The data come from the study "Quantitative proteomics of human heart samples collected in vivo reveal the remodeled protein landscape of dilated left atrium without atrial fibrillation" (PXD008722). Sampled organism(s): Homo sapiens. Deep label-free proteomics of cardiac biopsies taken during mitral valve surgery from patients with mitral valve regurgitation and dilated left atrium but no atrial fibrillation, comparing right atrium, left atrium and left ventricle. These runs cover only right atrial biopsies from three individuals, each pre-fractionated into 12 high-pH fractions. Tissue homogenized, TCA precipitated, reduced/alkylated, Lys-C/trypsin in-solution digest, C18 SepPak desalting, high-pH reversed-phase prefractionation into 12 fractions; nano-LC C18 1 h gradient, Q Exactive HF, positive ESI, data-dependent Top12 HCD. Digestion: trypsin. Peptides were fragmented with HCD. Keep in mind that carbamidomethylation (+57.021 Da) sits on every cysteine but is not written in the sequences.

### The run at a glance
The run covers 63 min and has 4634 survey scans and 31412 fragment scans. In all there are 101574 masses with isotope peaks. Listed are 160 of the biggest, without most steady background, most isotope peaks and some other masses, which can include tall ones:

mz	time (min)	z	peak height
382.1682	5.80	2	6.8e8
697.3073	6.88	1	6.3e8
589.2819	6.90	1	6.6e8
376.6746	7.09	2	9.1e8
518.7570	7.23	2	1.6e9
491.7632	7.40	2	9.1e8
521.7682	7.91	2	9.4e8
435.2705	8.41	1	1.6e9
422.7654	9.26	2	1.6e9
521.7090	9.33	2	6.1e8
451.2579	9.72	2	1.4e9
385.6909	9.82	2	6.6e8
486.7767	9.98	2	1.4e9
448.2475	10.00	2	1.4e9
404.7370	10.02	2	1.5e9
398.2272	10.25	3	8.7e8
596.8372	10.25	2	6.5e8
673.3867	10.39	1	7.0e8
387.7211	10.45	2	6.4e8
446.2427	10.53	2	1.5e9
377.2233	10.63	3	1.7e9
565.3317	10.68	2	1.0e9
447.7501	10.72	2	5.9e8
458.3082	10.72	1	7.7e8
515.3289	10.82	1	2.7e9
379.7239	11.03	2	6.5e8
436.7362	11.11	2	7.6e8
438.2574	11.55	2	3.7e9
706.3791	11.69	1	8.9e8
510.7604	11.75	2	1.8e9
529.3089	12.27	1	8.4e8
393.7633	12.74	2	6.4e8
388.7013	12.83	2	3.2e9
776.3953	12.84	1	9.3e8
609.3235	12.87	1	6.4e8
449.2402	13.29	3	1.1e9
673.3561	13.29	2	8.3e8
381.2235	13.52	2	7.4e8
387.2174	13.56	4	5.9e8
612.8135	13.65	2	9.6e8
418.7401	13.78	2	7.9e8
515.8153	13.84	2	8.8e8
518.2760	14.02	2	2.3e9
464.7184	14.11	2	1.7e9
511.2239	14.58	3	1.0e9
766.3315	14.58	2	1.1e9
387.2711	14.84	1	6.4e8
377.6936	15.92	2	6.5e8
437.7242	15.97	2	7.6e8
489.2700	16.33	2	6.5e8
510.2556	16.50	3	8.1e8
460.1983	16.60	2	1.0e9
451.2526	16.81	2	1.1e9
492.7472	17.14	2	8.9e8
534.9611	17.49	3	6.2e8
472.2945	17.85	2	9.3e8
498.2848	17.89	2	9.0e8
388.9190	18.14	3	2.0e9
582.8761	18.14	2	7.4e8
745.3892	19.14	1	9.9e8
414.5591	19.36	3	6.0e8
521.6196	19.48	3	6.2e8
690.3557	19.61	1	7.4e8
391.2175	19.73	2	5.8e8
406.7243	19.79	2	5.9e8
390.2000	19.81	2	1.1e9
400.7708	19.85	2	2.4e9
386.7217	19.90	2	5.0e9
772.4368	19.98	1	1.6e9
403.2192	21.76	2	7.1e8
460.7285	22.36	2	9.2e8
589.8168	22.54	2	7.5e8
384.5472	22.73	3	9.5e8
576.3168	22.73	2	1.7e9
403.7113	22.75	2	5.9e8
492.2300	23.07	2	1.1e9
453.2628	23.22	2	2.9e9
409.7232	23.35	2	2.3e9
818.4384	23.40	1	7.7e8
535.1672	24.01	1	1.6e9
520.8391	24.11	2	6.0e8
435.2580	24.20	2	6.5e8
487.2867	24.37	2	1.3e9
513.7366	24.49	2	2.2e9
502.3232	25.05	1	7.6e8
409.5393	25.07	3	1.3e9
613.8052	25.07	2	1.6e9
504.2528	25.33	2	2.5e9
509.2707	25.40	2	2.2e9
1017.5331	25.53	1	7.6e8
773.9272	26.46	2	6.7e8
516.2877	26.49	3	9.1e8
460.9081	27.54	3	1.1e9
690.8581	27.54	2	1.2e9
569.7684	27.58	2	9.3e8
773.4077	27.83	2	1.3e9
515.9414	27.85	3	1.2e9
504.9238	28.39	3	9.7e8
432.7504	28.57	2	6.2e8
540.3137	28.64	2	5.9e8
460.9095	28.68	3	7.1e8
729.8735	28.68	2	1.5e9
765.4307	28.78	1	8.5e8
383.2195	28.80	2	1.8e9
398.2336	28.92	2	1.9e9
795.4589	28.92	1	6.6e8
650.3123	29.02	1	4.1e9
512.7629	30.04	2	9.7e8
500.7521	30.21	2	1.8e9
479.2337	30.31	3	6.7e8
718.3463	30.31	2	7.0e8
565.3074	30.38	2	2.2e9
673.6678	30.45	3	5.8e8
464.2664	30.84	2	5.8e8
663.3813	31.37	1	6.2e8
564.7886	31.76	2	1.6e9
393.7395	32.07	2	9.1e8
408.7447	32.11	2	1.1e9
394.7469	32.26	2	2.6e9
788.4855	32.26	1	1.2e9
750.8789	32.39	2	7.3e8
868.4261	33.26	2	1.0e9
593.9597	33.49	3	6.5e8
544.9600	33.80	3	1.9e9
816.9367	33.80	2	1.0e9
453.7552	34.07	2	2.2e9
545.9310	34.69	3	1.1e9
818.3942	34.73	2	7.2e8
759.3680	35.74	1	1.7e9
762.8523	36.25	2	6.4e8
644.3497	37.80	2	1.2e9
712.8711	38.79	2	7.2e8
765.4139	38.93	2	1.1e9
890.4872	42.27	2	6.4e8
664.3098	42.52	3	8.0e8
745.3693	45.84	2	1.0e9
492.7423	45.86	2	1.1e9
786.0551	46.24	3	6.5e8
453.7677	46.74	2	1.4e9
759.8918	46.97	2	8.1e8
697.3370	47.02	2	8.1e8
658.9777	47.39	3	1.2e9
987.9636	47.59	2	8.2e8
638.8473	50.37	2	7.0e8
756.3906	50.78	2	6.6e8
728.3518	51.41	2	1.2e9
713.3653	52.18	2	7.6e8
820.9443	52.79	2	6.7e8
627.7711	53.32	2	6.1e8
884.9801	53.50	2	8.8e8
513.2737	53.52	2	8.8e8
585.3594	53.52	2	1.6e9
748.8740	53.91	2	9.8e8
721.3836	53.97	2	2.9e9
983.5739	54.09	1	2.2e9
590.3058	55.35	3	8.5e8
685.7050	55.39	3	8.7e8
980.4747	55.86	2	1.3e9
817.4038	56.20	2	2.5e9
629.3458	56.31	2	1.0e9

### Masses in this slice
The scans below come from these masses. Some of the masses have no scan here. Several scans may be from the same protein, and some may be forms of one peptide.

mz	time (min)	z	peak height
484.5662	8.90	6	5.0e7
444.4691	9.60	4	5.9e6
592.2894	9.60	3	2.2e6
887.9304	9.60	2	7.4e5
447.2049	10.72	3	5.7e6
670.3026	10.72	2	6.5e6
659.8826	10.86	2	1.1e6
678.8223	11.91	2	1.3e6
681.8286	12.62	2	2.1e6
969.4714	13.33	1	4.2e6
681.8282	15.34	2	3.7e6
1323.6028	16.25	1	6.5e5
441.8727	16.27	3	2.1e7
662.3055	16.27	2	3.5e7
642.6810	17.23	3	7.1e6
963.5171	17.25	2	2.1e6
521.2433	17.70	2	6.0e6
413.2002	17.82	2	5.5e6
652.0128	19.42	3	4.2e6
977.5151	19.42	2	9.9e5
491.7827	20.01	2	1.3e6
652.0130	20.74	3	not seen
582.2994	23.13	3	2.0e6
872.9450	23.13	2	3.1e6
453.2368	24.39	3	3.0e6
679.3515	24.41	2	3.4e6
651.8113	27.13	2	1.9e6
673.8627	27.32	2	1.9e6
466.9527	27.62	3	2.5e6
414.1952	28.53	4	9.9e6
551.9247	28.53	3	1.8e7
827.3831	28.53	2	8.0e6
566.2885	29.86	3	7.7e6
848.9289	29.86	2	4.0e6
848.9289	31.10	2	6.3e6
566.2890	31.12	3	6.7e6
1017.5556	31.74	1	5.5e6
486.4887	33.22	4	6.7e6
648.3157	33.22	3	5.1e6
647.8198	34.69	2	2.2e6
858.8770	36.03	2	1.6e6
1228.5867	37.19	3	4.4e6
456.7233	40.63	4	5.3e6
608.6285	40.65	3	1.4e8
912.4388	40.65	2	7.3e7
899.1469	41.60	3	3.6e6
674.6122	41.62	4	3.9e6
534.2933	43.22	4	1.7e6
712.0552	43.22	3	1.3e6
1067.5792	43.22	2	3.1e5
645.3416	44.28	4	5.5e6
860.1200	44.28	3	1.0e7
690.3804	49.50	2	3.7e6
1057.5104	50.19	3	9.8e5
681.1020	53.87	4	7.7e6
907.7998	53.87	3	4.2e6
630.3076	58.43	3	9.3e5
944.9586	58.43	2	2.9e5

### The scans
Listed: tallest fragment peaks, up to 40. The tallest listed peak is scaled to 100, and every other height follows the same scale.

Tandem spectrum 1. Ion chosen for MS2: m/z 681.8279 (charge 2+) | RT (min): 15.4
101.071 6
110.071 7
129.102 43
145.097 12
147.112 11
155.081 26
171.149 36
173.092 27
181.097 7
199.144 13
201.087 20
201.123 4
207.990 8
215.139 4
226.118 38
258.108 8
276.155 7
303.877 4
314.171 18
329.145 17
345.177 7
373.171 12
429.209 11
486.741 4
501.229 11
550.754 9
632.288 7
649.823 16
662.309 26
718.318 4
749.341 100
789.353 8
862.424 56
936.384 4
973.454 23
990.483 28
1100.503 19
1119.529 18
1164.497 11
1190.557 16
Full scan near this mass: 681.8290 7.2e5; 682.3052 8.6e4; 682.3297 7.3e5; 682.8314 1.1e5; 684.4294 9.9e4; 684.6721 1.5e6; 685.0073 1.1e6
Peak identities:
y1	147.112
y6	662.309
y7	749.341
y8	862.424
y9	990.483
y10	1119.529
y11	1190.557
b2	173.092
b4	373.171
b5	501.229
y1-H2O	129.102
y4-H2O	429.209
y9-NH3	973.454
y9-H2O(2+)	486.741
b2-H2O	155.081
b3-H2O	226.118
a2	145.097
a4	345.177
internal AE	201.087
internal IS	201.123
internal EQ	258.108
internal AEQ	329.145
imm Q	101.071
Shortlist:
1) ATAEQISSQT(+27.99)GNK (0.55)
2) ATAEQISS(+27.99)QTGNK (0.25)
The fragments leave the site open.

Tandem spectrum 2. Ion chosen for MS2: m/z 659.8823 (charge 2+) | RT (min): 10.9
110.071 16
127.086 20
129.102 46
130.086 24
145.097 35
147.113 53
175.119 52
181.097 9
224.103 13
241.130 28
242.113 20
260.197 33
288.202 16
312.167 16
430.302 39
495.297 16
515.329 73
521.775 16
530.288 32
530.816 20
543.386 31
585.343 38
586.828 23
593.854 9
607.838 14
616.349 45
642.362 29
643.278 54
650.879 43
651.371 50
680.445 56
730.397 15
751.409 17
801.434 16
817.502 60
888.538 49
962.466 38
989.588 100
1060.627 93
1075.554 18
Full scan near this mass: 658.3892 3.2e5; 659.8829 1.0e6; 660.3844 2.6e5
Peak identities: none
Shortlist: no confident match

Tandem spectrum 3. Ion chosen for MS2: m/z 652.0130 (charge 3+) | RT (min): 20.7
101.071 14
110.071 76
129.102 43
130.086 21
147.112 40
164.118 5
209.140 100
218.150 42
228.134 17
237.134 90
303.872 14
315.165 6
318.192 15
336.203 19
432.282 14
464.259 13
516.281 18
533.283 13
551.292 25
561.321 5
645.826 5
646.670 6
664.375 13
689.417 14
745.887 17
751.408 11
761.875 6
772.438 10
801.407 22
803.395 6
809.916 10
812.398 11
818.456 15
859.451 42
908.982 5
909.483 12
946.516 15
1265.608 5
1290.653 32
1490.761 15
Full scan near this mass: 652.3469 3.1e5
Peak identities:
y1	147.112
y2	218.150
y4	432.282
y5	561.321
y6	689.417
y7	818.456
y8	946.516
y11	1290.653
y11(2+)	645.826
y13	1490.761
y13(2+)	745.887
y14(2+)	809.916
y15(2+)	859.451
y16(2+)	908.982
b2	237.134
b3	336.203
b4	464.259
b5	551.292
b6	664.375
b7	751.408
b11	1265.608
b13(2+)	761.875
b14(2+)	812.398
y1-H2O	129.102
y1-NH3	130.086
y14-NH3(2+)	801.407
b3-H2O	318.192
b5-H2O	533.283
b14-H2O(2+)	803.395
a2	209.140
internal VQ	228.134
internal VQS	315.165
imm Q	101.071
imm H	110.071
Shortlist:
1) HVVQSIST(+27.99)QQEKETIAK (0.80)
2) HVVQSIS(+27.99)TQQEKETIAK (0.10)
The fragments leave the site open.

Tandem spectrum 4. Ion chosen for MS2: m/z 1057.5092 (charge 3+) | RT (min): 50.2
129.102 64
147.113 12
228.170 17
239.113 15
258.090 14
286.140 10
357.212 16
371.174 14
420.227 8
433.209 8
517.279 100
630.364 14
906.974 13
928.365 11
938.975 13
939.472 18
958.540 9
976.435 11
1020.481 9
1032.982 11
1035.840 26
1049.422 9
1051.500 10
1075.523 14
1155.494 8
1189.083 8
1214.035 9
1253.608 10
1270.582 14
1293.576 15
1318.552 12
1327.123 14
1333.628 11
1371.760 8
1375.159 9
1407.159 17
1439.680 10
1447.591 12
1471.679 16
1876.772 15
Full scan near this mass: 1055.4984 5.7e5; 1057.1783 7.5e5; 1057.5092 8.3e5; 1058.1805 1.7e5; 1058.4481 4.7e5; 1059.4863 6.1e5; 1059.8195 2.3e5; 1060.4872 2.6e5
Peak identities:
y1	147.113
y3	420.227
y4	517.279
y5	630.364
y8	958.540
y15(2+)	938.975
y18(2+)	1075.523
y20(2+)	1189.083
y21(2+)	1253.608
y22(2+)	1333.628
y23(2+)	1407.159
y24(2+)	1471.679
b2	228.170
b3	357.212
b8	1020.481
b11	1293.576
b16(2+)	976.435
b17(2+)	1032.982
b20(2+)	1214.035
b21(2+)	1270.582
b22(2+)	1327.123
y1-H2O	129.102
y15-CH4SO(2+)	906.974
y23-CH4SO(2+)	1375.159
y24-CH4SO(2+)	1439.680
precursor-CH4SO(3+)	1035.840
precursor-NH3(3+)	1051.500
internal PC	258.090
internal LPC	371.174
y15(2+) 13C	939.472
Shortlist:
1) VKEFCENLSADCRENVIM(+15.99)SQILPCIK via the M+1 peak (0.99)

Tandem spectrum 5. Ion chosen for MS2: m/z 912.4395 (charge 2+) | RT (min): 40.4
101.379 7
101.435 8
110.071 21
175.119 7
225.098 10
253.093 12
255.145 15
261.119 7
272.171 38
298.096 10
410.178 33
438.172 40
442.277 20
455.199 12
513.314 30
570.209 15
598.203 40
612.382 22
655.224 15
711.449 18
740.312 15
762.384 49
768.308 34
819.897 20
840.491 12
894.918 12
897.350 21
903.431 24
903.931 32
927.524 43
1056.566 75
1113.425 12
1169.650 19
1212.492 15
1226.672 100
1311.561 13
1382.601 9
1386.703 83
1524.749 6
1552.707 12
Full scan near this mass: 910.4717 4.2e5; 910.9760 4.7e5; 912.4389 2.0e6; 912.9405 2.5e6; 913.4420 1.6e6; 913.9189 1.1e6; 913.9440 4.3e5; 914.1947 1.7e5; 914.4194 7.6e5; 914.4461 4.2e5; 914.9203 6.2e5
Peak identities:
y1	175.119
y2	272.171
y4	442.277
y5	513.314
y6	612.382
y7	711.449
y8	840.491
y9	927.524
y10	1056.566
y11	1169.650
y12	1226.672
y13	1386.703
y14(2+)	762.384
y15(2+)	819.897
b4	438.172
b5	598.203
b6	655.224
b7	768.308
b8	897.350
b10	1113.425
b11	1212.492
b12	1311.561
b13	1382.601
b15	1552.707
y2-NH3	255.145
a4	410.178
a5	570.209
a7	740.312
precursor-H2O(2+)	903.431
precursor-NH3(2+)	903.931
internal DH-CO	225.098
internal DH	253.093
internal HC	298.096
imm H	110.071
Shortlist:
1) GQDHCGIESEVVAGIPR (0.99)

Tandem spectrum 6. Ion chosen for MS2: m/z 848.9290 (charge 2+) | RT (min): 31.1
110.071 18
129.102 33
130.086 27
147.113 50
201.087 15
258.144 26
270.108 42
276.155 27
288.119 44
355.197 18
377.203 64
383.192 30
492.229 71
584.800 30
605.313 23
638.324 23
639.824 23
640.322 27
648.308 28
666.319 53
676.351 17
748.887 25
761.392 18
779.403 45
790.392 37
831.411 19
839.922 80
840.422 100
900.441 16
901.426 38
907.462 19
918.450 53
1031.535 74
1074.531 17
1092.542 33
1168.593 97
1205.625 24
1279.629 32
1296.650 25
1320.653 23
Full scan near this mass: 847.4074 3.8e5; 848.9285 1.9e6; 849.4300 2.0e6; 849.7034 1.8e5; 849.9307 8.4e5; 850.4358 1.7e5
Peak identities:
y1	147.113
y2	276.155
y3	377.203
y4	492.229
y5	605.313
y6	676.351
y7	790.392
y8	918.450
y9	1031.535
y10	1168.593
y10(2+)	584.800
y11	1296.650
y13(2+)	748.887
b2	201.087
b3	288.119
b6	666.319
b7	779.403
b8	907.462
b10	1092.542
b11	1205.625
b12	1320.653
y1-H2O	129.102
y1-NH3	130.086
y2-H2O	258.144
y8-H2O	900.441
y8-NH3	901.426
y11-NH3	1279.629
y11-H2O(2+)	639.824
y11-NH3(2+)	640.322
b3-H2O	270.108
b4-H2O	383.192
b6-H2O	648.308
b7-H2O	761.392
b10-H2O	1074.531
a6	638.324
precursor-H2O(2+)	839.922
precursor-NH3(2+)	840.422
imm H	110.071
Shortlist:
1) Q(+0.98)ASIQHIQNAIDTEK (0.99)

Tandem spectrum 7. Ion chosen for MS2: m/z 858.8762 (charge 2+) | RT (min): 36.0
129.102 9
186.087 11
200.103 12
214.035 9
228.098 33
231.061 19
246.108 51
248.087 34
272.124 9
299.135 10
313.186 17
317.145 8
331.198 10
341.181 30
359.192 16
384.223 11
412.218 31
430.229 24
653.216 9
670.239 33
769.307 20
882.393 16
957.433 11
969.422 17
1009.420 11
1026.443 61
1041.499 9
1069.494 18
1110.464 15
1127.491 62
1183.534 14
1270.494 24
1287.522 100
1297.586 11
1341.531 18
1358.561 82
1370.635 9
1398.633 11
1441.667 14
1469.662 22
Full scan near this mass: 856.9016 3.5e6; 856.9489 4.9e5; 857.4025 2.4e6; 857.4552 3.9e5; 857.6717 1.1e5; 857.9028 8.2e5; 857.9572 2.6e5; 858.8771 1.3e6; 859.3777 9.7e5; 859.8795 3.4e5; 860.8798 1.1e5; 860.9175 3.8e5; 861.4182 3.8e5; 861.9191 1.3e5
Peak identities: none
Shortlist: no confident match

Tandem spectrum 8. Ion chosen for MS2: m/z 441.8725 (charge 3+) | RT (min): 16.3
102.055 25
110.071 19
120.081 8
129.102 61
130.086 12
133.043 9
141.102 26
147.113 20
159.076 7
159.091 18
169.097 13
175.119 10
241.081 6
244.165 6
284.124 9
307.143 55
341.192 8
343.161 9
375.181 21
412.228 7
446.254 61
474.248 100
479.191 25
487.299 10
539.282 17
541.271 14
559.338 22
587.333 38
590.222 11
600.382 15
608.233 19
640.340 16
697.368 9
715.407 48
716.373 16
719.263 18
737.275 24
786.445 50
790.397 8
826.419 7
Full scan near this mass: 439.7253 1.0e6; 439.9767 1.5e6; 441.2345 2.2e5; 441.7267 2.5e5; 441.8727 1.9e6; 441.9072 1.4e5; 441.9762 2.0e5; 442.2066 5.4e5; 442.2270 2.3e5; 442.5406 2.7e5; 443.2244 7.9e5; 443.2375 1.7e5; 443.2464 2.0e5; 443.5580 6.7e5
Peak identities:
y1	147.113
y2	307.143
y4	479.191
y5	608.233
y6	737.275
b3	375.181
b4	474.248
b5	587.333
b6	716.373
y1-H2O	129.102
y1-NH3	130.086
y5-H2O	590.222
y6-H2O	719.263
a4	446.254
a5	559.338
imm E	102.055
imm C(cam)	133.043
Shortlist:
1) RMSVIEEGDCK (0.99)

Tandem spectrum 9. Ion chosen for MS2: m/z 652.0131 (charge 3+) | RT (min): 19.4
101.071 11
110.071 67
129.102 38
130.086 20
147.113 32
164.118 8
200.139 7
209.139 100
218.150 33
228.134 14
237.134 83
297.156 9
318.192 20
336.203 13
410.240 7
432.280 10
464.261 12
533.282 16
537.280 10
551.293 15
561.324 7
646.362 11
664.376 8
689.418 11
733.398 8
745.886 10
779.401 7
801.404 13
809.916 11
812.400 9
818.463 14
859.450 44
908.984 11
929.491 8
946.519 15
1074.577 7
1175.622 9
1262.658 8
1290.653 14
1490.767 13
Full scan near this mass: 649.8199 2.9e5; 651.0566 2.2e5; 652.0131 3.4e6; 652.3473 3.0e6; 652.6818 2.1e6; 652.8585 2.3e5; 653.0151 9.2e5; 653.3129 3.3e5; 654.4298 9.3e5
Peak identities:
y1	147.113
y2	218.150
y4	432.280
y5	561.324
y6	689.418
y7	818.463
y8	946.519
y9	1074.577
y10	1175.622
y11	1290.653
y13	1490.767
y13(2+)	745.886
y14(2+)	809.916
y15(2+)	859.450
y16(2+)	908.984
b2	237.134
b3	336.203
b4	464.261
b5	551.293
b6	664.376
b7	779.401
b14(2+)	812.400
y1-H2O	129.102
y1-NH3	130.086
y2-H2O	200.139
y8-NH3	929.491
y14-NH3(2+)	801.404
b3-H2O	318.192
b5-H2O	533.282
b6-H2O	646.362
a2	209.139
internal VQ	228.134
imm Q	101.071
imm H	110.071
Shortlist:
1) HVVQSIS(+27.99)TQQEKETIAK (0.85)

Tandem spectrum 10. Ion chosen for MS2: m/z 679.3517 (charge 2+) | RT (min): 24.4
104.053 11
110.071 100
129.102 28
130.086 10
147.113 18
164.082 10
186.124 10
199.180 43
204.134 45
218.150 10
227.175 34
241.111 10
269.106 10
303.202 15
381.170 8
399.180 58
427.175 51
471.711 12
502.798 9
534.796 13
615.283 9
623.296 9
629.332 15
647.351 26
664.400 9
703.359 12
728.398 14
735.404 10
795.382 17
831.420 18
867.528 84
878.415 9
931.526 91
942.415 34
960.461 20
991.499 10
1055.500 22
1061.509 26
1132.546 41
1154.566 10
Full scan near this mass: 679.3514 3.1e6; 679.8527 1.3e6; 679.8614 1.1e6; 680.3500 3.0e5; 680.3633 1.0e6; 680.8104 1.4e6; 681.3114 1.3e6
Peak identities:
y1	147.113
y2	204.134
y3	303.202
y7	735.404
y9	931.526
y10(2+)	534.796
b4	427.175
b6	623.296
b8	795.382
b9	942.415
b9(2+)	471.711
b10	1055.500
b11	1154.566
y1-H2O	129.102
y1-NH3	130.086
y2-H2O	186.124
y9-CH4SO	867.528
y10-CH4SO(2+)	502.798
b9-CH4SO	878.415
b10-CH4SO	991.499
a4	399.180
precursor-CH4SO(2+)	647.351
internal MH-CO	241.111
internal MH	269.106
internal PVTAM(+15.99)L	629.332
imm M	104.053
imm H	110.071
Shortlist:
1) ASMHPVTAM(+15.99)LVGK (0.99)

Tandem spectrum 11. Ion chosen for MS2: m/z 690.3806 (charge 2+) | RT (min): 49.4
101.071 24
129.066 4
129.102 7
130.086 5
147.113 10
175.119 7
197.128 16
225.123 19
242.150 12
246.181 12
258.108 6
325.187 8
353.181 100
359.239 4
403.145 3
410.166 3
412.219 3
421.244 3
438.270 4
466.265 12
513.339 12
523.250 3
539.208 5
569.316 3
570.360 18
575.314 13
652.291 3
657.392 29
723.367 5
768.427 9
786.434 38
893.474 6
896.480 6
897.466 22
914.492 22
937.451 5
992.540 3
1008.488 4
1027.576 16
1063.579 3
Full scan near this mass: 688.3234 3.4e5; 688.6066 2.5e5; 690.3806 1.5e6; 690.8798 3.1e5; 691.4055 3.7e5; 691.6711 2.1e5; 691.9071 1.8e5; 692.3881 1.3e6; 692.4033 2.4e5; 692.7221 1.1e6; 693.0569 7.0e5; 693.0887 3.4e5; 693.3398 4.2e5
Peak identities:
y1	175.119
y8	914.492
y9	1027.576
b2	225.123
b3	353.181
b4	466.265
y8-H2O	896.480
y8-NH3	897.466
y10-H2O(2+)	569.316
a2	197.128
a3	325.187
a4	438.270
internal LQ	242.150
imm Q	101.071
Shortlist:
1) (-17.03)-QLQLSEVPVLDR (0.55)

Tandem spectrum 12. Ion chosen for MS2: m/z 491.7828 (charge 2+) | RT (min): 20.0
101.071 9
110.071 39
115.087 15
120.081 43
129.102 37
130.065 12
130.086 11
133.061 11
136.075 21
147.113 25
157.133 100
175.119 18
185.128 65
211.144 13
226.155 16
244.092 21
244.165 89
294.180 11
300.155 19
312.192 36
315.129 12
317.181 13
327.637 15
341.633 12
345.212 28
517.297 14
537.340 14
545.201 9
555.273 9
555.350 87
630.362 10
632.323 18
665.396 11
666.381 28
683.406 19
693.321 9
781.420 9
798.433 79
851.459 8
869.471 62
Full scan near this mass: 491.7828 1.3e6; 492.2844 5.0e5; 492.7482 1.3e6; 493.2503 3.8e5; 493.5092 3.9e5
Peak identities:
y1	147.113
y2	244.165
y3	345.212
y5	555.350
y6	683.406
y7	798.433
y8	869.471
b2	185.128
b3	300.155
y1-H2O	129.102
y1-NH3	130.086
y2-H2O	226.155
y5-H2O	537.340
y6-H2O	665.396
y6-NH3	666.381
y8-H2O	851.459
a2	157.133
internal PL	211.144
internal DQ	244.092
internal PLT-H2O	294.180
internal PLT	312.192
internal ADQ	315.129
imm Q	101.071
Shortlist:
1) LADQPLTPK (0.99)

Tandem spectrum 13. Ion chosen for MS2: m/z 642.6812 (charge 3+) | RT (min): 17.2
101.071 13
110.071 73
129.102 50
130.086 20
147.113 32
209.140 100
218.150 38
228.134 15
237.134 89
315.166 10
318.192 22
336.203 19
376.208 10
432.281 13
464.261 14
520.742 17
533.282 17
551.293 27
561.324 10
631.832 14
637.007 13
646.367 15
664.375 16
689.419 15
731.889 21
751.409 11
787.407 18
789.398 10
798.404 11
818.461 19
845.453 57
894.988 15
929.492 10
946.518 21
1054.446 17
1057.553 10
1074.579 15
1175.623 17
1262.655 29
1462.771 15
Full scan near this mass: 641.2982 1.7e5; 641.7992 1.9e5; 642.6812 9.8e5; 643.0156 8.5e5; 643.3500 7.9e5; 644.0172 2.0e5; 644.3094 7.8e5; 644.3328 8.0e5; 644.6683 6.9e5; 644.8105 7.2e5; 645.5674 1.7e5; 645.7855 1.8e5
Relative to scan 9, the neutral mass is about 28.00 Da lighter. Shared peaks include that scan's y2, y4, y5, y6, y7, y8, y9 and y10. Moved by the same mass, divided by the ion's charge: that scan's b7 to 751.409, b14(2+) to 798.404, y11 to 1262.655, y13 to 1462.771, y13(2+) to 731.889.
Peak identities:
y1	147.113
y2	218.150
y4	432.281
y5	561.324
y6	689.419
y7	818.461
y8	946.518
y9	1074.579
y10	1175.623
y11	1262.655
y11(2+)	631.832
y13	1462.771
y13(2+)	731.889
y15(2+)	845.453
y16(2+)	894.988
b2	237.134
b3	336.203
b4	464.261
b5	551.293
b6	664.375
b7	751.409
b7(2+)	376.208
b14(2+)	798.404
y1-H2O	129.102
y1-NH3	130.086
y8-NH3	929.492
y9-NH3	1057.553
y14-NH3(2+)	787.407
b3-H2O	318.192
b5-H2O	533.282
b6-H2O	646.367
b14-H2O(2+)	789.398
a2	209.140
precursor-NH3(3+)	637.007
internal VQ	228.134
internal VQS	315.166
imm Q	101.071
imm H	110.071
Shortlist:
1) HVVQSISTQQEKETIAK (0.99)

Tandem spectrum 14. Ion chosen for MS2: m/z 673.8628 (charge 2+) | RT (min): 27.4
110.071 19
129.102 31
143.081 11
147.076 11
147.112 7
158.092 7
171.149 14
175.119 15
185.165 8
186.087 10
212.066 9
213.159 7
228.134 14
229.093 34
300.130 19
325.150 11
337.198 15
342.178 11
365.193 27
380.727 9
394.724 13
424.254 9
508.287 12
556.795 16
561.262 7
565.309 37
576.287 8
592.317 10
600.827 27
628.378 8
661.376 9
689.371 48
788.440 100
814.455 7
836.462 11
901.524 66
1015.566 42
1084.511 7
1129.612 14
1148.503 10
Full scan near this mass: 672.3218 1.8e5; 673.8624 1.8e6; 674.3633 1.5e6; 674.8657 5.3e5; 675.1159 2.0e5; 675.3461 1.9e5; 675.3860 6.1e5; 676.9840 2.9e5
Peak identities:
y2	147.076
b3	228.134
b4	365.193
b6	576.287
b7	689.371
b8	788.440
b8(2+)	394.724
b9	901.524
b10	1015.566
b10(2+)	508.287
b11	1129.612
b11(2+)	565.309
b12(2+)	600.827
b11-NH3(2+)	556.795
b12-NH3(2+)	592.317
a4	337.198
a7	661.376
internal AA	143.081
internal NA-CO	158.092
internal IV-CO	185.165
internal NA	186.087
internal IV	213.159
internal NN	229.093
internal NNA	300.130
internal INN	342.178
internal PNIV	424.254
imm H	110.071
Shortlist:
1) VAGHPNIVINNAAG (0.99)

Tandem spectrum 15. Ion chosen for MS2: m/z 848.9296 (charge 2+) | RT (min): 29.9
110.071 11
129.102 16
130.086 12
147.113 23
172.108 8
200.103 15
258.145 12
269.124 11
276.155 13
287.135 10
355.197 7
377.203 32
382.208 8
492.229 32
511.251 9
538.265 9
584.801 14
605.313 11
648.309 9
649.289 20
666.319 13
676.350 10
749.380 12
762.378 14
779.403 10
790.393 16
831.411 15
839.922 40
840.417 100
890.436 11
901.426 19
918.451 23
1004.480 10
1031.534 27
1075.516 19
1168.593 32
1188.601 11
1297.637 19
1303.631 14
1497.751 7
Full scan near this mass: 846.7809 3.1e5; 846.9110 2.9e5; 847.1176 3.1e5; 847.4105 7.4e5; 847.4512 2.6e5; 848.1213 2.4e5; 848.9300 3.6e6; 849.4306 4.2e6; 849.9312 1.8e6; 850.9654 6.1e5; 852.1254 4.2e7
The same precursor as scan 6. A modification may sit on another residue here, which would move the fragments between the two sites. Shared peaks include scan 6's y4, y5, y6, y7, y8, y9, y10 and y10(2+).
Peak identities:
y1	147.113
y2	276.155
y3	377.203
y4	492.229
y5	605.313
y6	676.350
y7	790.393
y8	918.451
y9	1031.534
y10	1168.593
y10(2+)	584.801
y11	1297.637
y13	1497.751
y13(2+)	749.380
b2	200.103
b3	287.135
b6	666.319
b7	779.403
b9(2+)	511.251
y1-H2O	129.102
y1-NH3	130.086
y2-H2O	258.145
y8-NH3	901.426
b3-H2O	269.124
b4-H2O	382.208
b6-H2O	648.309
b6-NH3	649.289
b7-NH3	762.378
b8-NH3	890.436
b9-NH3	1004.480
b10-NH3	1075.516
b10-NH3(2+)	538.265
b11-NH3	1188.601
b12-NH3	1303.631
a2	172.108
precursor-H2O(2+)	839.922
precursor-NH3(2+)	840.417
imm H	110.071
Shortlist:
1) QASIQ(+0.98)HIQNAIDTEK (0.99)

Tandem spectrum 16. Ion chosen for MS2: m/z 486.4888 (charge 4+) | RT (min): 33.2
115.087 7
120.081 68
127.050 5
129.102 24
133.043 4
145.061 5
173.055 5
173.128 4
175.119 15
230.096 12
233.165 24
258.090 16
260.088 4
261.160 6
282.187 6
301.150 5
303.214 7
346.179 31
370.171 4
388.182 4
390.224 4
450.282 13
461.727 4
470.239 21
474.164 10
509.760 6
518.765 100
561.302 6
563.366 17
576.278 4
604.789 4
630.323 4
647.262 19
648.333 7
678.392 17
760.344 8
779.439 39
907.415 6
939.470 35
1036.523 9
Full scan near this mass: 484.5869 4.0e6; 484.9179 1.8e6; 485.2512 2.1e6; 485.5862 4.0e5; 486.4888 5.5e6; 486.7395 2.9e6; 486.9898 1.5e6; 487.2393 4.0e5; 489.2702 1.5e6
Peak identities:
y1	175.119
y2	303.214
y3	450.282
y4	563.366
y4(2+)	282.187
y5	678.392
y6	779.439
y6(2+)	390.224
y7	939.470
y7(2+)	470.239
y8	1036.523
y8(2+)	518.765
y8(3+)	346.179
y9(2+)	576.278
y10(2+)	604.789
b2	261.160
b5	561.302
b6	648.333
b9	907.415
y7-NH3(2+)	461.727
y8-H2O(2+)	509.760
b6-H2O	630.323
b8-NH3(2+)	388.182
a2	233.165
internal SG-H2O	127.050
internal SG	145.061
internal GD	173.055
internal PC-CO	230.096
internal PC	258.090
internal GDS	260.088
internal KGD	301.150
internal DPCT	474.164
imm F	120.081
imm C(cam)	133.043
Shortlist:
1) FLKGDSSGDPCTDLFKR (0.99)

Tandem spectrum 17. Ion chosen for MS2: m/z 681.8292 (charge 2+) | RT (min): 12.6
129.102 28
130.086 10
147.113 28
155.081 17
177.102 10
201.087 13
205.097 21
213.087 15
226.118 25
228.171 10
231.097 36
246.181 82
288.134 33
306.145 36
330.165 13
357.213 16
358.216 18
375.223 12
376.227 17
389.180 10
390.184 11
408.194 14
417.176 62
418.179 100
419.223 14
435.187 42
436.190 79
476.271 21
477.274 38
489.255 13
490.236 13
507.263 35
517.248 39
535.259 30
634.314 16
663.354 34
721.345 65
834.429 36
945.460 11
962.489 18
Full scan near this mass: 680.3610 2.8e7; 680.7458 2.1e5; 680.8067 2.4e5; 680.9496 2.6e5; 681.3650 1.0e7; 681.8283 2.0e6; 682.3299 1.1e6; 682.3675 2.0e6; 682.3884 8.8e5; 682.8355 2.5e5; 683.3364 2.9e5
Peak identities:
y1	147.113
y4	419.223
y6	634.314
y7	721.345
y8	834.429
y9	962.489
b2	201.087
y1-H2O	129.102
y1-NH3	130.086
y9-NH3	945.460
Shortlist:
1) AT(+27.99)AEQISSQTGNK (0.50)
2) (+27.99)-ATAEQISSQTGNK (0.20)
The fragments leave the site open.

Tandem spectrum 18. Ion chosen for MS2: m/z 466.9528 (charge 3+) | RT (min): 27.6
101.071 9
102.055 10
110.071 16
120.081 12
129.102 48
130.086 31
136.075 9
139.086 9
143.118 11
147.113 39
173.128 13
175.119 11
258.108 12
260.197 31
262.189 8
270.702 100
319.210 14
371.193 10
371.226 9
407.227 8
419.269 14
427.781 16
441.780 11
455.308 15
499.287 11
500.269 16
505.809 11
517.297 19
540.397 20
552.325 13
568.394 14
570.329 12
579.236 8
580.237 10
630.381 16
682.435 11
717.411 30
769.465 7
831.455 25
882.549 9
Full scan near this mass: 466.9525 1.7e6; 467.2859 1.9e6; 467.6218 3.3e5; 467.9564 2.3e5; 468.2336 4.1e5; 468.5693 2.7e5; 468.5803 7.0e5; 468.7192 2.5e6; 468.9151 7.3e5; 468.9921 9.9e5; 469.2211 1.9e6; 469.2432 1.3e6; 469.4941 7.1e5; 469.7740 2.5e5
Peak identities:
y1	147.113
y2	260.197
y4	517.297
y5	630.381
y6	717.411
y7	831.455
b4	455.308
b5	568.394
b6	682.435
b7	769.465
b8	882.549
b8(2+)	441.780
b9(2+)	505.809
b10(2+)	570.329
y1-H2O	129.102
y1-NH3	130.086
y3-H2O	371.226
y4-H2O	499.287
y4-NH3	500.269
y7-H2O(2+)	407.227
a5	540.397
internal QE	258.108
internal LQE	371.193
imm Q	101.071
imm E	102.055
Shortlist:
1) RKLGINSLQELK (0.99)

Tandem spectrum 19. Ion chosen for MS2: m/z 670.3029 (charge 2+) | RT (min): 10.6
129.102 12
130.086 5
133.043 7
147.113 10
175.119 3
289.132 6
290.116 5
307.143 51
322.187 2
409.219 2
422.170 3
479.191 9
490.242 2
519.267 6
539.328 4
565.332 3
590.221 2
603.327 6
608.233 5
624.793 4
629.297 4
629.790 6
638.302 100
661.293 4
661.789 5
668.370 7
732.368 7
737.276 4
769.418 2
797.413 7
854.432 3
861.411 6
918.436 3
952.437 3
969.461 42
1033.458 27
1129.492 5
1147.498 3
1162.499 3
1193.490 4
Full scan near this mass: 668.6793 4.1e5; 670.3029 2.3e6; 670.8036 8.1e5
Against scan 8, this peptide measures about 16.00 Da heavier. The peaks in common include scan 8's y1, y2, y4, y5 and y6. Moved by the same mass: scan 8's b4 to 490.242, b5 to 603.327, b6 to 732.368.
Peak identities:
y1	147.113
y2	307.143
y3	422.170
y4	479.191
y5	608.233
y6	737.276
b4	490.242
b5	603.327
b6	732.368
b7	861.411
b8	918.436
b9	1033.458
b10	1193.490
y1-H2O	129.102
y1-NH3	130.086
y2-H2O	289.132
y2-NH3	290.116
y5-H2O	590.221
b5-CH4SO	539.328
b6-CH4SO	668.370
b7-CH4SO	797.413
b8-CH4SO	854.432
b9-CH4SO	969.461
b10-CH4SO	1129.492
precursor-CH4SO(2+)	638.302
precursor-H2O(2+)	661.293
precursor-NH3(2+)	661.789
imm C(cam)	133.043
Shortlist:
1) RM(+15.99)SVIEEGDCK (0.99)

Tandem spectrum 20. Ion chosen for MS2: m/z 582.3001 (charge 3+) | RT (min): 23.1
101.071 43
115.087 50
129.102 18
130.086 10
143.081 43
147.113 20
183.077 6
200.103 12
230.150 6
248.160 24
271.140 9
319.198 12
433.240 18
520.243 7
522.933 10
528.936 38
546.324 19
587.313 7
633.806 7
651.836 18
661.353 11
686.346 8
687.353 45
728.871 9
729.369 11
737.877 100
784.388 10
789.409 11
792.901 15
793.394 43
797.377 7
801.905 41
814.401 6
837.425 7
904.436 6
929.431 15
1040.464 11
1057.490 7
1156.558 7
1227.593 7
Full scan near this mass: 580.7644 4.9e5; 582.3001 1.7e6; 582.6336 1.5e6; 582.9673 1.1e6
Peak identities:
y1	147.113
y2	248.160
y3	319.198
y4	433.240
y5	546.324
y6	661.353
y7	789.409
y8	904.436
y10(2+)	587.313
y11(2+)	651.836
y12(2+)	687.353
y13(2+)	737.877
y14(2+)	801.905
y15(2+)	837.425
b2	143.081
b3	271.140
y1-H2O	129.102
y1-NH3	130.086
y2-H2O	230.150
y13-H2O(2+)	728.871
y13-NH3(2+)	729.369
y14-H2O(2+)	792.901
y14-NH3(2+)	793.394
a2	115.087
internal AQ	200.103
imm Q	101.071
Shortlist:
1) AAQTAERLDQDINATK (0.99)

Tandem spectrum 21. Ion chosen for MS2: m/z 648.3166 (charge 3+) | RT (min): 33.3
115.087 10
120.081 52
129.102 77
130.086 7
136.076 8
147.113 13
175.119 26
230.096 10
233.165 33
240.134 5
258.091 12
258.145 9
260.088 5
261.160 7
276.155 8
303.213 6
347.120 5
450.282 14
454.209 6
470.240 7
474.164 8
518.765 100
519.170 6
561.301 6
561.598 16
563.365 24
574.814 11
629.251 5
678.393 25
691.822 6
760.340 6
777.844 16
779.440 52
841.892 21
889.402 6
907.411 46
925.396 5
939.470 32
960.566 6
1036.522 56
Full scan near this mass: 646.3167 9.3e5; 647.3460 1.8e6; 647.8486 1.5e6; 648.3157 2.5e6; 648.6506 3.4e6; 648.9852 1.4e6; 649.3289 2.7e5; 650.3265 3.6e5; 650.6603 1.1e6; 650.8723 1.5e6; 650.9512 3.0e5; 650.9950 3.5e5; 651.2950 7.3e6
Same neutral mass as scan 16, at another charge and at about the same time. The peaks in common include scan 16's y3, y4, y5, y6, y7, y7(2+), y8 and y8(2+).
Peak identities:
y1	175.119
y2	303.213
y3	450.282
y4	563.365
y5	678.393
y6	779.440
y7	939.470
y7(2+)	470.240
y8	1036.522
y8(2+)	518.765
y12(2+)	691.822
y14(2+)	777.844
y15(2+)	841.892
y15(3+)	561.598
b2	261.160
b5	561.301
b9	907.411
b9(2+)	454.209
b9-H2O	889.402
a2	233.165
internal PC-CO	230.096
internal PC	258.091
internal GDS	260.088
internal GDSS	347.120
internal DPCT	474.164
imm F	120.081
Shortlist:
1) FLKGDSSGDPCTDLFKR (0.99)

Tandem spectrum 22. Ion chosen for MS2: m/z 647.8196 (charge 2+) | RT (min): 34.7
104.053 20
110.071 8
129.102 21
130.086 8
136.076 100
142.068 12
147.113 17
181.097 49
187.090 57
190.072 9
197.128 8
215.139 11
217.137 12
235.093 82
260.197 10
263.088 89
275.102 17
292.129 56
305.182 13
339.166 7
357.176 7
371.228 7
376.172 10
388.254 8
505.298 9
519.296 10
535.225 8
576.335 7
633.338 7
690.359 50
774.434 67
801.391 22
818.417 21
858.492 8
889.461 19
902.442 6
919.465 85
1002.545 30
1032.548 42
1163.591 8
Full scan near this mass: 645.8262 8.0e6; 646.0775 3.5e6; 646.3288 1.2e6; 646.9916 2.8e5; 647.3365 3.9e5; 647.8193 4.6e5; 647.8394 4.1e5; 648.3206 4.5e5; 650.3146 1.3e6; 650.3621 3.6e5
Peak identities:
y1	147.113
y2	260.197
y3	388.254
y4	519.296
y5	633.338
y6	690.359
y7	818.417
y8	919.465
y9	1032.548
y10	1163.591
b2	263.088
b3	376.172
y1-H2O	129.102
y1-NH3	130.086
y3-NH3	371.228
y7-NH3	801.391
y8-NH3	902.442
a2	235.093
internal IT-H2O	197.128
internal IT	215.139
imm M	104.053
Shortlist:
1) MMITQGNMQLK (0.99)
Probably mixed in: YQLDPTASISAK, 2+, precursor 647.34. Ions: b2 292.129, y3 305.182, y5 505.298, y6 576.335, y8 774.434, y9 889.461, y10 1002.545

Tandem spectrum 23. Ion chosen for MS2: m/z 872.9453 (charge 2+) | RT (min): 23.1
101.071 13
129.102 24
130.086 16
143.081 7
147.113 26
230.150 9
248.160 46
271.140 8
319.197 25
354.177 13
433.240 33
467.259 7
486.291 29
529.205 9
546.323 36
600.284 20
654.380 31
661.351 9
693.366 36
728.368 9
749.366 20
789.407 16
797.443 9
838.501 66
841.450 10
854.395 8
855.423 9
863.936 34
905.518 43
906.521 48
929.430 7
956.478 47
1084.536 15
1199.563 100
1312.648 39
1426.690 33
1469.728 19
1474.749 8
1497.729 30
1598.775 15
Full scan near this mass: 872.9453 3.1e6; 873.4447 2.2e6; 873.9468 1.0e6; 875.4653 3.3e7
Same neutral mass as scan 20, at another charge and at about the same time. The peaks in common include scan 20's b3, y1, y2, y3, y4, y5, y6 and y7.
Peak identities:
y1	147.113
y2	248.160
y3	319.197
y4	433.240
y5	546.323
y6	661.351
y7	789.407
y13	1474.749
b2	143.081
b3	271.140
b7	728.368
b8	841.450
b9	956.478
b10	1084.536
b11	1199.563
b11(2+)	600.284
b12	1312.648
b13	1426.690
b14	1497.729
b14(2+)	749.366
b15	1598.775
y1-H2O	129.102
y1-NH3	130.086
y2-H2O	230.150
b4-H2O	354.177
a14	1469.728
precursor-H2O(2+)	863.936
imm Q	101.071
Shortlist:
1) AAQTAERLDQDINATK (0.99)

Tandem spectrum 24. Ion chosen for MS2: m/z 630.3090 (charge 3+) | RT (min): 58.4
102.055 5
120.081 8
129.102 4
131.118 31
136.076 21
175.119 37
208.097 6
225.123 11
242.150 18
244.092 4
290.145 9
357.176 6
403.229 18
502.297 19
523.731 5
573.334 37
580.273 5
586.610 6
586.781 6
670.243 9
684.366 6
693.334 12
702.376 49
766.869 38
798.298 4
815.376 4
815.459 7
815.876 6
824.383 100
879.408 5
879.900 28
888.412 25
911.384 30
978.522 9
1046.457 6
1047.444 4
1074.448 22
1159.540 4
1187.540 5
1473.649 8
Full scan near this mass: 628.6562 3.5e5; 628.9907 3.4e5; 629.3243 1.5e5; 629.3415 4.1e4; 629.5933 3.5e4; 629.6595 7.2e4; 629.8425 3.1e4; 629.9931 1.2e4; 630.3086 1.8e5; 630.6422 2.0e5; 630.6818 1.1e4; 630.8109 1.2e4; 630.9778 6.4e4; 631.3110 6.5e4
Peak identities:
y1	175.119
y2	290.145
y3	403.229
y4	502.297
y5	573.334
y6	702.376
y7	815.459
y8	978.522
y10(2+)	586.781
y12(2+)	693.334
y13(2+)	766.869
y14(2+)	824.383
y15(2+)	888.412
b2	242.150
b3	357.176
b8	911.384
b9	1074.448
b10	1187.540
y6-H2O	684.366
y14-H2O(2+)	815.376
y14-NH3(2+)	815.876
y15-H2O(2+)	879.408
y15-NH3(2+)	879.900
b2-NH3	225.123
a9	1046.457
a10	1159.540
internal QD	244.092
imm E	102.055
imm F	120.081
imm Y	136.076
Shortlist:
1) LQDFNVGDYIEAVLDR and a sodium ion in place of a proton (+21.982 Da), position not fixed by the fragments (0.90)

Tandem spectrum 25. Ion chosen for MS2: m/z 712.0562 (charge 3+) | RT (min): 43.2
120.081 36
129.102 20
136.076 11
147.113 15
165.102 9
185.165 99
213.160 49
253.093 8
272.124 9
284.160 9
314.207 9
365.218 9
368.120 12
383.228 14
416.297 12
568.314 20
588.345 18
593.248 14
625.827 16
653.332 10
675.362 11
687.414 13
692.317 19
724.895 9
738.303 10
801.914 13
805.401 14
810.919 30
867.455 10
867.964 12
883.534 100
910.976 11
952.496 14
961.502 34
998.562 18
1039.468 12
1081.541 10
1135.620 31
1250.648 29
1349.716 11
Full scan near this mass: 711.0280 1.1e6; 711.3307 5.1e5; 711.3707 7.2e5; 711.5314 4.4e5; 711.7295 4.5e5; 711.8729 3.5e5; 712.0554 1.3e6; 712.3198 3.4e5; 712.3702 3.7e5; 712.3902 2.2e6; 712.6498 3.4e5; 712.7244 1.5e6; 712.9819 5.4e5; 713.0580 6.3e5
Peak identities:
y1	147.113
y3	416.297
y5	588.345
y6	687.414
y8	883.534
y9	998.562
y10	1135.620
y10(2+)	568.314
y11	1250.648
y11(2+)	625.827
y12	1349.716
y12(2+)	675.362
y13(2+)	724.895
y15(2+)	810.919
y16(2+)	867.455
y17(2+)	910.976
y18(2+)	961.502
b2	213.160
b3	314.207
y1-H2O	129.102
y15-H2O(2+)	801.914
y18-H2O(2+)	952.496
b4-H2O	383.228
a2	185.165
internal N(+0.98)H	253.093
internal GDV	272.124
internal N(+0.98)HD	368.120
y16(2+) 13C	867.964
Shortlist:
1) LVTSIGDVVN(+0.98)HDPVVGDRLK (0.99)

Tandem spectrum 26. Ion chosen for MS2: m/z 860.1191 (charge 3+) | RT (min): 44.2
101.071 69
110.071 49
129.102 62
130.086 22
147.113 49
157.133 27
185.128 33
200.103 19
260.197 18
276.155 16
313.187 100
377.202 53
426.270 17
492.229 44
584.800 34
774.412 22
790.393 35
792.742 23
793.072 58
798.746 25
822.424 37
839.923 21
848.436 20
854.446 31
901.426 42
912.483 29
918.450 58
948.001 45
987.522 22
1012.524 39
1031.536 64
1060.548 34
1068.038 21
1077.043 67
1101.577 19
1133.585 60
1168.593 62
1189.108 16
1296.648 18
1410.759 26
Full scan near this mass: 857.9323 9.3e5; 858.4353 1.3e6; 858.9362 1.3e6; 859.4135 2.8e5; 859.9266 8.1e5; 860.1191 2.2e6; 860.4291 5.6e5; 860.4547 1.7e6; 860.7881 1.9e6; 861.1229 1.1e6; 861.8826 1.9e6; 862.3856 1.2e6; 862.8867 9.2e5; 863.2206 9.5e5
Against scan 15, this peptide measures about 881.49 Da heavier. Shared peaks include that scan's y2, y3, y4, y7, y8, y9, y10 and y10(2+).
Peak identities:
y1	147.113
y2	276.155
y3	377.202
y4	492.229
y7	790.393
y8	918.450
y9	1031.536
y10	1168.593
y10(2+)	584.800
y11	1296.648
y15(2+)	848.436
y16(2+)	912.483
y17(2+)	948.001
y18(2+)	1012.524
y19(2+)	1077.043
y20(2+)	1133.585
y21(3+)	798.746
y22(3+)	822.424
b2	185.128
b3	313.187
b4	426.270
b13	1410.759
b14(2+)	774.412
b18(2+)	987.522
b20(2+)	1101.577
y1-H2O	129.102
y1-NH3	130.086
y8-NH3	901.426
y15-NH3(2+)	839.923
y19-H2O(2+)	1068.038
y21-NH3(2+)	1189.108
a2	157.133
precursor-NH3(3+)	854.446
internal AQ	200.103
imm Q	101.071
imm H	110.071
Shortlist:
1) LAQLEEAKQASIQHIQNAIDTEK (0.99)

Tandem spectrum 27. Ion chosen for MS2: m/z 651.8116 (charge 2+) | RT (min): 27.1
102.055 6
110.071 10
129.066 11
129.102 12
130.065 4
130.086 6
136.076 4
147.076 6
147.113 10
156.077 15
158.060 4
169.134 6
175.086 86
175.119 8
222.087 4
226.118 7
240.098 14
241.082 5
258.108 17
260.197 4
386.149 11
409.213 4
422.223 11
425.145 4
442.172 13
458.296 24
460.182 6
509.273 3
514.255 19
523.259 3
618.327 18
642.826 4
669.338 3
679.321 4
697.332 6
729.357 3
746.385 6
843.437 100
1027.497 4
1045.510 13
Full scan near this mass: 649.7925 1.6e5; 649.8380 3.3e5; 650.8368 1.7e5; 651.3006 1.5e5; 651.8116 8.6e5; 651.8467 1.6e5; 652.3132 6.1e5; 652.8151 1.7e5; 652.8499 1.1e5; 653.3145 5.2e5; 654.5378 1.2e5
Peak identities:
y1	147.113
y2	260.197
y4	458.296
y5	618.327
y6	746.385
y7	843.437
y7(2+)	422.223
y8	1045.510
y8(2+)	523.259
b2	258.108
b3	460.182
y1-H2O	129.102
y1-NH3	130.086
y6-NH3	729.357
y8-H2O	1027.497
y8-H2O(2+)	514.255
b2-H2O	240.098
b2-NH3	241.082
b3-H2O	442.172
a1	102.055
internal PQ	226.118
internal PQC	386.149
internal PQCPTI	697.332
Shortlist:
1) EQW(+15.99)PQCPTIK (0.75)

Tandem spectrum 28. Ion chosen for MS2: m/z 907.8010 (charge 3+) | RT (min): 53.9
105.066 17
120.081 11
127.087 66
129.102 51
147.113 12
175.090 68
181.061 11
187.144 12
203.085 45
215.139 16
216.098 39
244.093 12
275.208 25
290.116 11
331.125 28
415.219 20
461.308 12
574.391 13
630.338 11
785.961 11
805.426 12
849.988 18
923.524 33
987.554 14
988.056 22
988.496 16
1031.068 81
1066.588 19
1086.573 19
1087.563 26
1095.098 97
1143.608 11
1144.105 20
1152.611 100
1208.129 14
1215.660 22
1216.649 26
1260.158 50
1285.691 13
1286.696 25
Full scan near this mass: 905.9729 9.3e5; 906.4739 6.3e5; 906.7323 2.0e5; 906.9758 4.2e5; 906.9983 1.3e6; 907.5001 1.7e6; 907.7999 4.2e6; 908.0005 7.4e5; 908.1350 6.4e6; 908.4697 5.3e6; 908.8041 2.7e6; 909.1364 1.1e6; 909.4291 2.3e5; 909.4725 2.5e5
Peak identities:
y1	147.113
y2	275.208
y4	461.308
y5	574.391
y13(2+)	785.961
y14(2+)	849.988
y15(2+)	923.524
y16(2+)	987.554
y17(2+)	1031.068
y18(2+)	1066.588
y19(2+)	1095.098
y20(2+)	1152.611
y21(2+)	1216.649
y22(2+)	1260.158
b2	203.085
b3	290.116
y1-H2O	129.102
y20-H2O(2+)	1143.608
y20-NH3(2+)	1144.105
y21-NH3(2+)	1208.129
a2	175.090
internal SQ	216.098
internal QD	244.093
internal SQD	331.125
imm F	120.081
y16(2+) 13C	988.056
Shortlist:
1) AMSQDGASQFQEVIRQELELSVKK (0.99)

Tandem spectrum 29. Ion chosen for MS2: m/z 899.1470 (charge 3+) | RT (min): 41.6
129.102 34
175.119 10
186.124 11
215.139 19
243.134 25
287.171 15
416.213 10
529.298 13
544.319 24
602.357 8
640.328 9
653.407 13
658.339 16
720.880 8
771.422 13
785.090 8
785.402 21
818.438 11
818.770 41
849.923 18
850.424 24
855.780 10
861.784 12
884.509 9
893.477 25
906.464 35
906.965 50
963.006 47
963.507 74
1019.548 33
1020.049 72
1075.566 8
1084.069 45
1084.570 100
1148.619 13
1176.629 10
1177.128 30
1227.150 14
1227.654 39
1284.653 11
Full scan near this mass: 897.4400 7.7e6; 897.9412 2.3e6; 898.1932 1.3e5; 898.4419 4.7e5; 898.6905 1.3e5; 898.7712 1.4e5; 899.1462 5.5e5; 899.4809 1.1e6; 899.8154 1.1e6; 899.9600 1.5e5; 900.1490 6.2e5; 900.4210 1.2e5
Peak identities:
y1	175.119
y5	544.319
y12	1284.653
y13(2+)	720.880
y14(2+)	785.402
y15(2+)	849.923
y16(2+)	906.464
y17(2+)	963.006
y18(2+)	1019.548
y19(2+)	1084.069
y21(2+)	1176.629
y22(2+)	1227.150
y22(3+)	818.438
b2	243.134
b5	529.298
b6	658.339
b7	771.422
b8	884.509
y19-NH3(2+)	1075.566
b6-H2O	640.328
a2	215.139
precursor-NH3(3+)	893.477
internal GK	186.124
internal TGK	287.171
internal ETGK	416.213
y15(2+) 13C	850.424
y16(2+) 13C	906.965
y17(2+) 13C	963.507
y18(2+) 13C	1020.049
y19(2+) 13C	1084.570
y22(2+) 13C	1227.654
Shortlist:
1) LETGKEIIIEERPGQELTDVNGVR (0.99)

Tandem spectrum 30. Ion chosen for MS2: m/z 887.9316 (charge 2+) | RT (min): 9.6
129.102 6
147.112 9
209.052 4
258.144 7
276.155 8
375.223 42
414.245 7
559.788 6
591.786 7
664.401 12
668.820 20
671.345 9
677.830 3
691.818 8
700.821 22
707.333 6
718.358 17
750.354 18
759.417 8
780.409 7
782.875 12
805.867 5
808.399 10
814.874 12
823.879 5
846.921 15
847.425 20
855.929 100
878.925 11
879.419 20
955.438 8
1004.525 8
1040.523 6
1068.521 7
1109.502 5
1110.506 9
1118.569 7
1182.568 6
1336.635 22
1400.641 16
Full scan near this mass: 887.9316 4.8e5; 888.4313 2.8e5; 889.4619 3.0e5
Peak identities:
y1	147.112
y2	276.155
y3	375.223
y5	707.333
b3	414.245
b5	671.345
b6	808.399
b7	955.438
b8	1068.521
b9	1182.568
b9(2+)	591.786
b10	1400.641
b10(2+)	700.821
b11(2+)	750.354
b12(2+)	814.874
y1-H2O	129.102
y2-H2O	258.144
b8-CH4SO	1004.525
b9-CH4SO	1118.569
b10-CH4SO	1336.635
b10-H2O(2+)	691.818
b12-H2O(2+)	805.867
a6	780.409
a8	1040.523
precursor-CH4SO(2+)	855.929
precursor-H2O(2+)	878.925
precursor-NH3(2+)	879.419
Shortlist:
1) RKEQEHM(+15.99)INW(+31.99)VEK (0.90)

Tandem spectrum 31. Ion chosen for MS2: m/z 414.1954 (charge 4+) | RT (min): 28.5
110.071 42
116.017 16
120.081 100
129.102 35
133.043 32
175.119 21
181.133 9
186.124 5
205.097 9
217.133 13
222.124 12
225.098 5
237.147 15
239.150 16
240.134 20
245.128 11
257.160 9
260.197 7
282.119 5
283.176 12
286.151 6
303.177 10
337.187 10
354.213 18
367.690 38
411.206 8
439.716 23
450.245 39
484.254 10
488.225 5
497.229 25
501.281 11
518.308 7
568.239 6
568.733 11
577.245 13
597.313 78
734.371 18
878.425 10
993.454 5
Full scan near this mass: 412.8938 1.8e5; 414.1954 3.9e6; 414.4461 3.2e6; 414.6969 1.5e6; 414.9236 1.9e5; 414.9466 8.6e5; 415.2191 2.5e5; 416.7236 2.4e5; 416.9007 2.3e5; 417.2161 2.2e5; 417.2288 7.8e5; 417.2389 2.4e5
Peak identities:
y1	175.119
y2	303.177
y3	450.245
y4	597.313
y5	734.371
y5(2+)	367.690
y6(2+)	411.206
y7	878.425
y7(2+)	439.716
y8	993.454
y8(2+)	497.229
y9(2+)	577.245
b2	257.160
b3	354.213
b4	501.281
y2-NH3	286.151
y8-H2O(2+)	488.225
y9-H2O(2+)	568.239
y9-NH3(2+)	568.733
b2-H2O	239.150
b2-NH3	240.134
b2-H2O(2+)	120.081
b3-NH3	337.187
b4-NH3	484.254
internal PF-CO	217.133
internal SH	225.098
internal PF	245.128
internal GSH	282.119
imm H	110.071
imm C(cam)	133.043
Shortlist:
1) KQPFCDGSHFFQR (0.99)

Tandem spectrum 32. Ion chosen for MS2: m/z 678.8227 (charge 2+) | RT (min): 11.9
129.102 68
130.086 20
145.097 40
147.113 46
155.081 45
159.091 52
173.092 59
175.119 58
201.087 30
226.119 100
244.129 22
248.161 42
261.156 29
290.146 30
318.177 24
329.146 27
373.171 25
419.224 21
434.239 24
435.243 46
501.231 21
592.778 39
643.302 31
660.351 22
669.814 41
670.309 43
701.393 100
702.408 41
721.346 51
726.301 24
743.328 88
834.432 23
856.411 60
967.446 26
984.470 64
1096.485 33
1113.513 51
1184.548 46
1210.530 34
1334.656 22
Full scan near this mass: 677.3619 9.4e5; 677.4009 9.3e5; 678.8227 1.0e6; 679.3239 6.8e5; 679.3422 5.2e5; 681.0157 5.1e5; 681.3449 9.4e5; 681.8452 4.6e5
Peak identities: none
Shortlist: unassigned

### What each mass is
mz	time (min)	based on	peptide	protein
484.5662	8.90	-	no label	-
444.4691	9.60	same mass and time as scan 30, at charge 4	RKEQEHM(+15.99)INW(+31.99)VEK	ATP5PB
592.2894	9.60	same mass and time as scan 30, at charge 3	RKEQEHM(+15.99)INW(+31.99)VEK	ATP5PB
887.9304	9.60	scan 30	RKEQEHM(+15.99)INW(+31.99)VEK	ATP5PB
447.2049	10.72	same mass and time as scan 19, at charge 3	RM(+15.99)SVIEEGDCK	PYGB
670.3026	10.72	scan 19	RM(+15.99)SVIEEGDCK	PYGB
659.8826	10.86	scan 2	no label	-
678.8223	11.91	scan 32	no label	-
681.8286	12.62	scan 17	AT(+27.99)AEQISSQTGNK (uncertain)	DECR1, if the peptide is right
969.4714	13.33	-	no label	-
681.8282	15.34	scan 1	ATAEQISSQT(+27.99)GNK (uncertain)	DECR1, if the peptide is right
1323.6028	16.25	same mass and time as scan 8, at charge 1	RMSVIEEGDCK	PYGB
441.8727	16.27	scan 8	RMSVIEEGDCK	PYGB
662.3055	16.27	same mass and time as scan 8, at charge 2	RMSVIEEGDCK	PYGB
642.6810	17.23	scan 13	HVVQSISTQQEKETIAK	ATP5PB
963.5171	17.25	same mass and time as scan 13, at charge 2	HVVQSISTQQEKETIAK	ATP5PB
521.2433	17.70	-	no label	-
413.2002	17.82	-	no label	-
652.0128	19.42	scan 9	HVVQSIS(+27.99)TQQEKETIAK	ATP5PB
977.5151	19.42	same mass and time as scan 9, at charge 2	HVVQSIS(+27.99)TQQEKETIAK	ATP5PB
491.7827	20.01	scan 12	LADQPLTPK	UBL7
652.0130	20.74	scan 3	HVVQSIST(+27.99)QQEKETIAK (site uncertain)	ATP5PB
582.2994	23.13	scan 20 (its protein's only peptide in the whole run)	AAQTAERLDQDINATK	TRIP10 (rests on one peptide)
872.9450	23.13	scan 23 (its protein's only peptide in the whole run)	AAQTAERLDQDINATK	TRIP10 (rests on one peptide)
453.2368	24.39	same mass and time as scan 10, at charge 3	ASMHPVTAM(+15.99)LVGK	LTA4H
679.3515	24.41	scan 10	ASMHPVTAM(+15.99)LVGK	LTA4H
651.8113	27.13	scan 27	EQW(+15.99)PQCPTIK (uncertain)	CTSB, if the peptide is right
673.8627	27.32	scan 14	VAGHPNIVINNAAG	DECR1
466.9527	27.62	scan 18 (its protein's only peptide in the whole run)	RKLGINSLQELK	TPD52 (rests on one peptide)
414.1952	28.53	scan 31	KQPFCDGSHFFQR	CISD3
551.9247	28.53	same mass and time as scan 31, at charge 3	KQPFCDGSHFFQR	CISD3
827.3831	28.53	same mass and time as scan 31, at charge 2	KQPFCDGSHFFQR	CISD3
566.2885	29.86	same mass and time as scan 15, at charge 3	QASIQ(+0.98)HIQNAIDTEK	ATP5PB
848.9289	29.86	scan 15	QASIQ(+0.98)HIQNAIDTEK	ATP5PB
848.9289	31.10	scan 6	Q(+0.98)ASIQHIQNAIDTEK	ATP5PB
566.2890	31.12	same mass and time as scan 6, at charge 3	Q(+0.98)ASIQHIQNAIDTEK	ATP5PB
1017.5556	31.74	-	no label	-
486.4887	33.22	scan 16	FLKGDSSGDPCTDLFKR	TRIAP1
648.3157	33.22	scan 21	FLKGDSSGDPCTDLFKR	TRIAP1
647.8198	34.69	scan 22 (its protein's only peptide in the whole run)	MMITQGNMQLK	LYRM2 (rests on one peptide)
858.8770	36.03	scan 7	no label	-
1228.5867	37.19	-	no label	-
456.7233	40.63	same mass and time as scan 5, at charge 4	GQDHCGIESEVVAGIPR	CTSB
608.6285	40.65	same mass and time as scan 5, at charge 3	GQDHCGIESEVVAGIPR	CTSB
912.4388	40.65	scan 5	GQDHCGIESEVVAGIPR	CTSB
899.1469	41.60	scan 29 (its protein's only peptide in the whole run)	LETGKEIIIEERPGQELTDVNGVR	MRI1 (rests on one peptide)
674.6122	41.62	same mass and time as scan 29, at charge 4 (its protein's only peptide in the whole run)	LETGKEIIIEERPGQELTDVNGVR	MRI1 (rests on one peptide)
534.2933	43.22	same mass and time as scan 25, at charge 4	LVTSIGDVVN(+0.98)HDPVVGDRLK	PYGB
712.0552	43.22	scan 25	LVTSIGDVVN(+0.98)HDPVVGDRLK	PYGB
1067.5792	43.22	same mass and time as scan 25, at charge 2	LVTSIGDVVN(+0.98)HDPVVGDRLK	PYGB
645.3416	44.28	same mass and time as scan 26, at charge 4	LAQLEEAKQASIQHIQNAIDTEK	ATP5PB
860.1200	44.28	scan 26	LAQLEEAKQASIQHIQNAIDTEK	ATP5PB
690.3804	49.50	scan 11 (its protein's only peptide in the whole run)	(-17.03)-QLQLSEVPVLDR (uncertain)	LEFTY2, if the peptide is right (rests on one peptide)
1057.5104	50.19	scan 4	VKEFCENLSADCRENVIM(+15.99)SQILPCIK via the M+1 peak	PPP2R1A
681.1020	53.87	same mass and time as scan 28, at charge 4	AMSQDGASQFQEVIRQELELSVKK	UGP2
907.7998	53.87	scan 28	AMSQDGASQFQEVIRQELELSVKK	UGP2
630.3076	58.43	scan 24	LQDFNVGDYIEAVLDR + a sodium ion in place of a proton (+21.982 Da) (site open)	PYGB
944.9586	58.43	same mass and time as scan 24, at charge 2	LQDFNVGDYIEAVLDR + a sodium ion in place of a proton (+21.982 Da) (site open)	PYGB

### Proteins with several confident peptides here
- Scans 3, 6, 9, 13, 15, 26 and 30: 4 peptides of ATP synthase peripheral stalk subunit b, mitochondrial (ATP5PB, P24539). These scans cover residues 132-154 and 209-238 of its 256 residues.
- Scans 8, 19, 24 and 25: 3 peptides of Glycogen phosphorylase, brain form (PYGB, P11216). These scans cover residues 255-270, 428-438 and 623-642 of its 843 residues.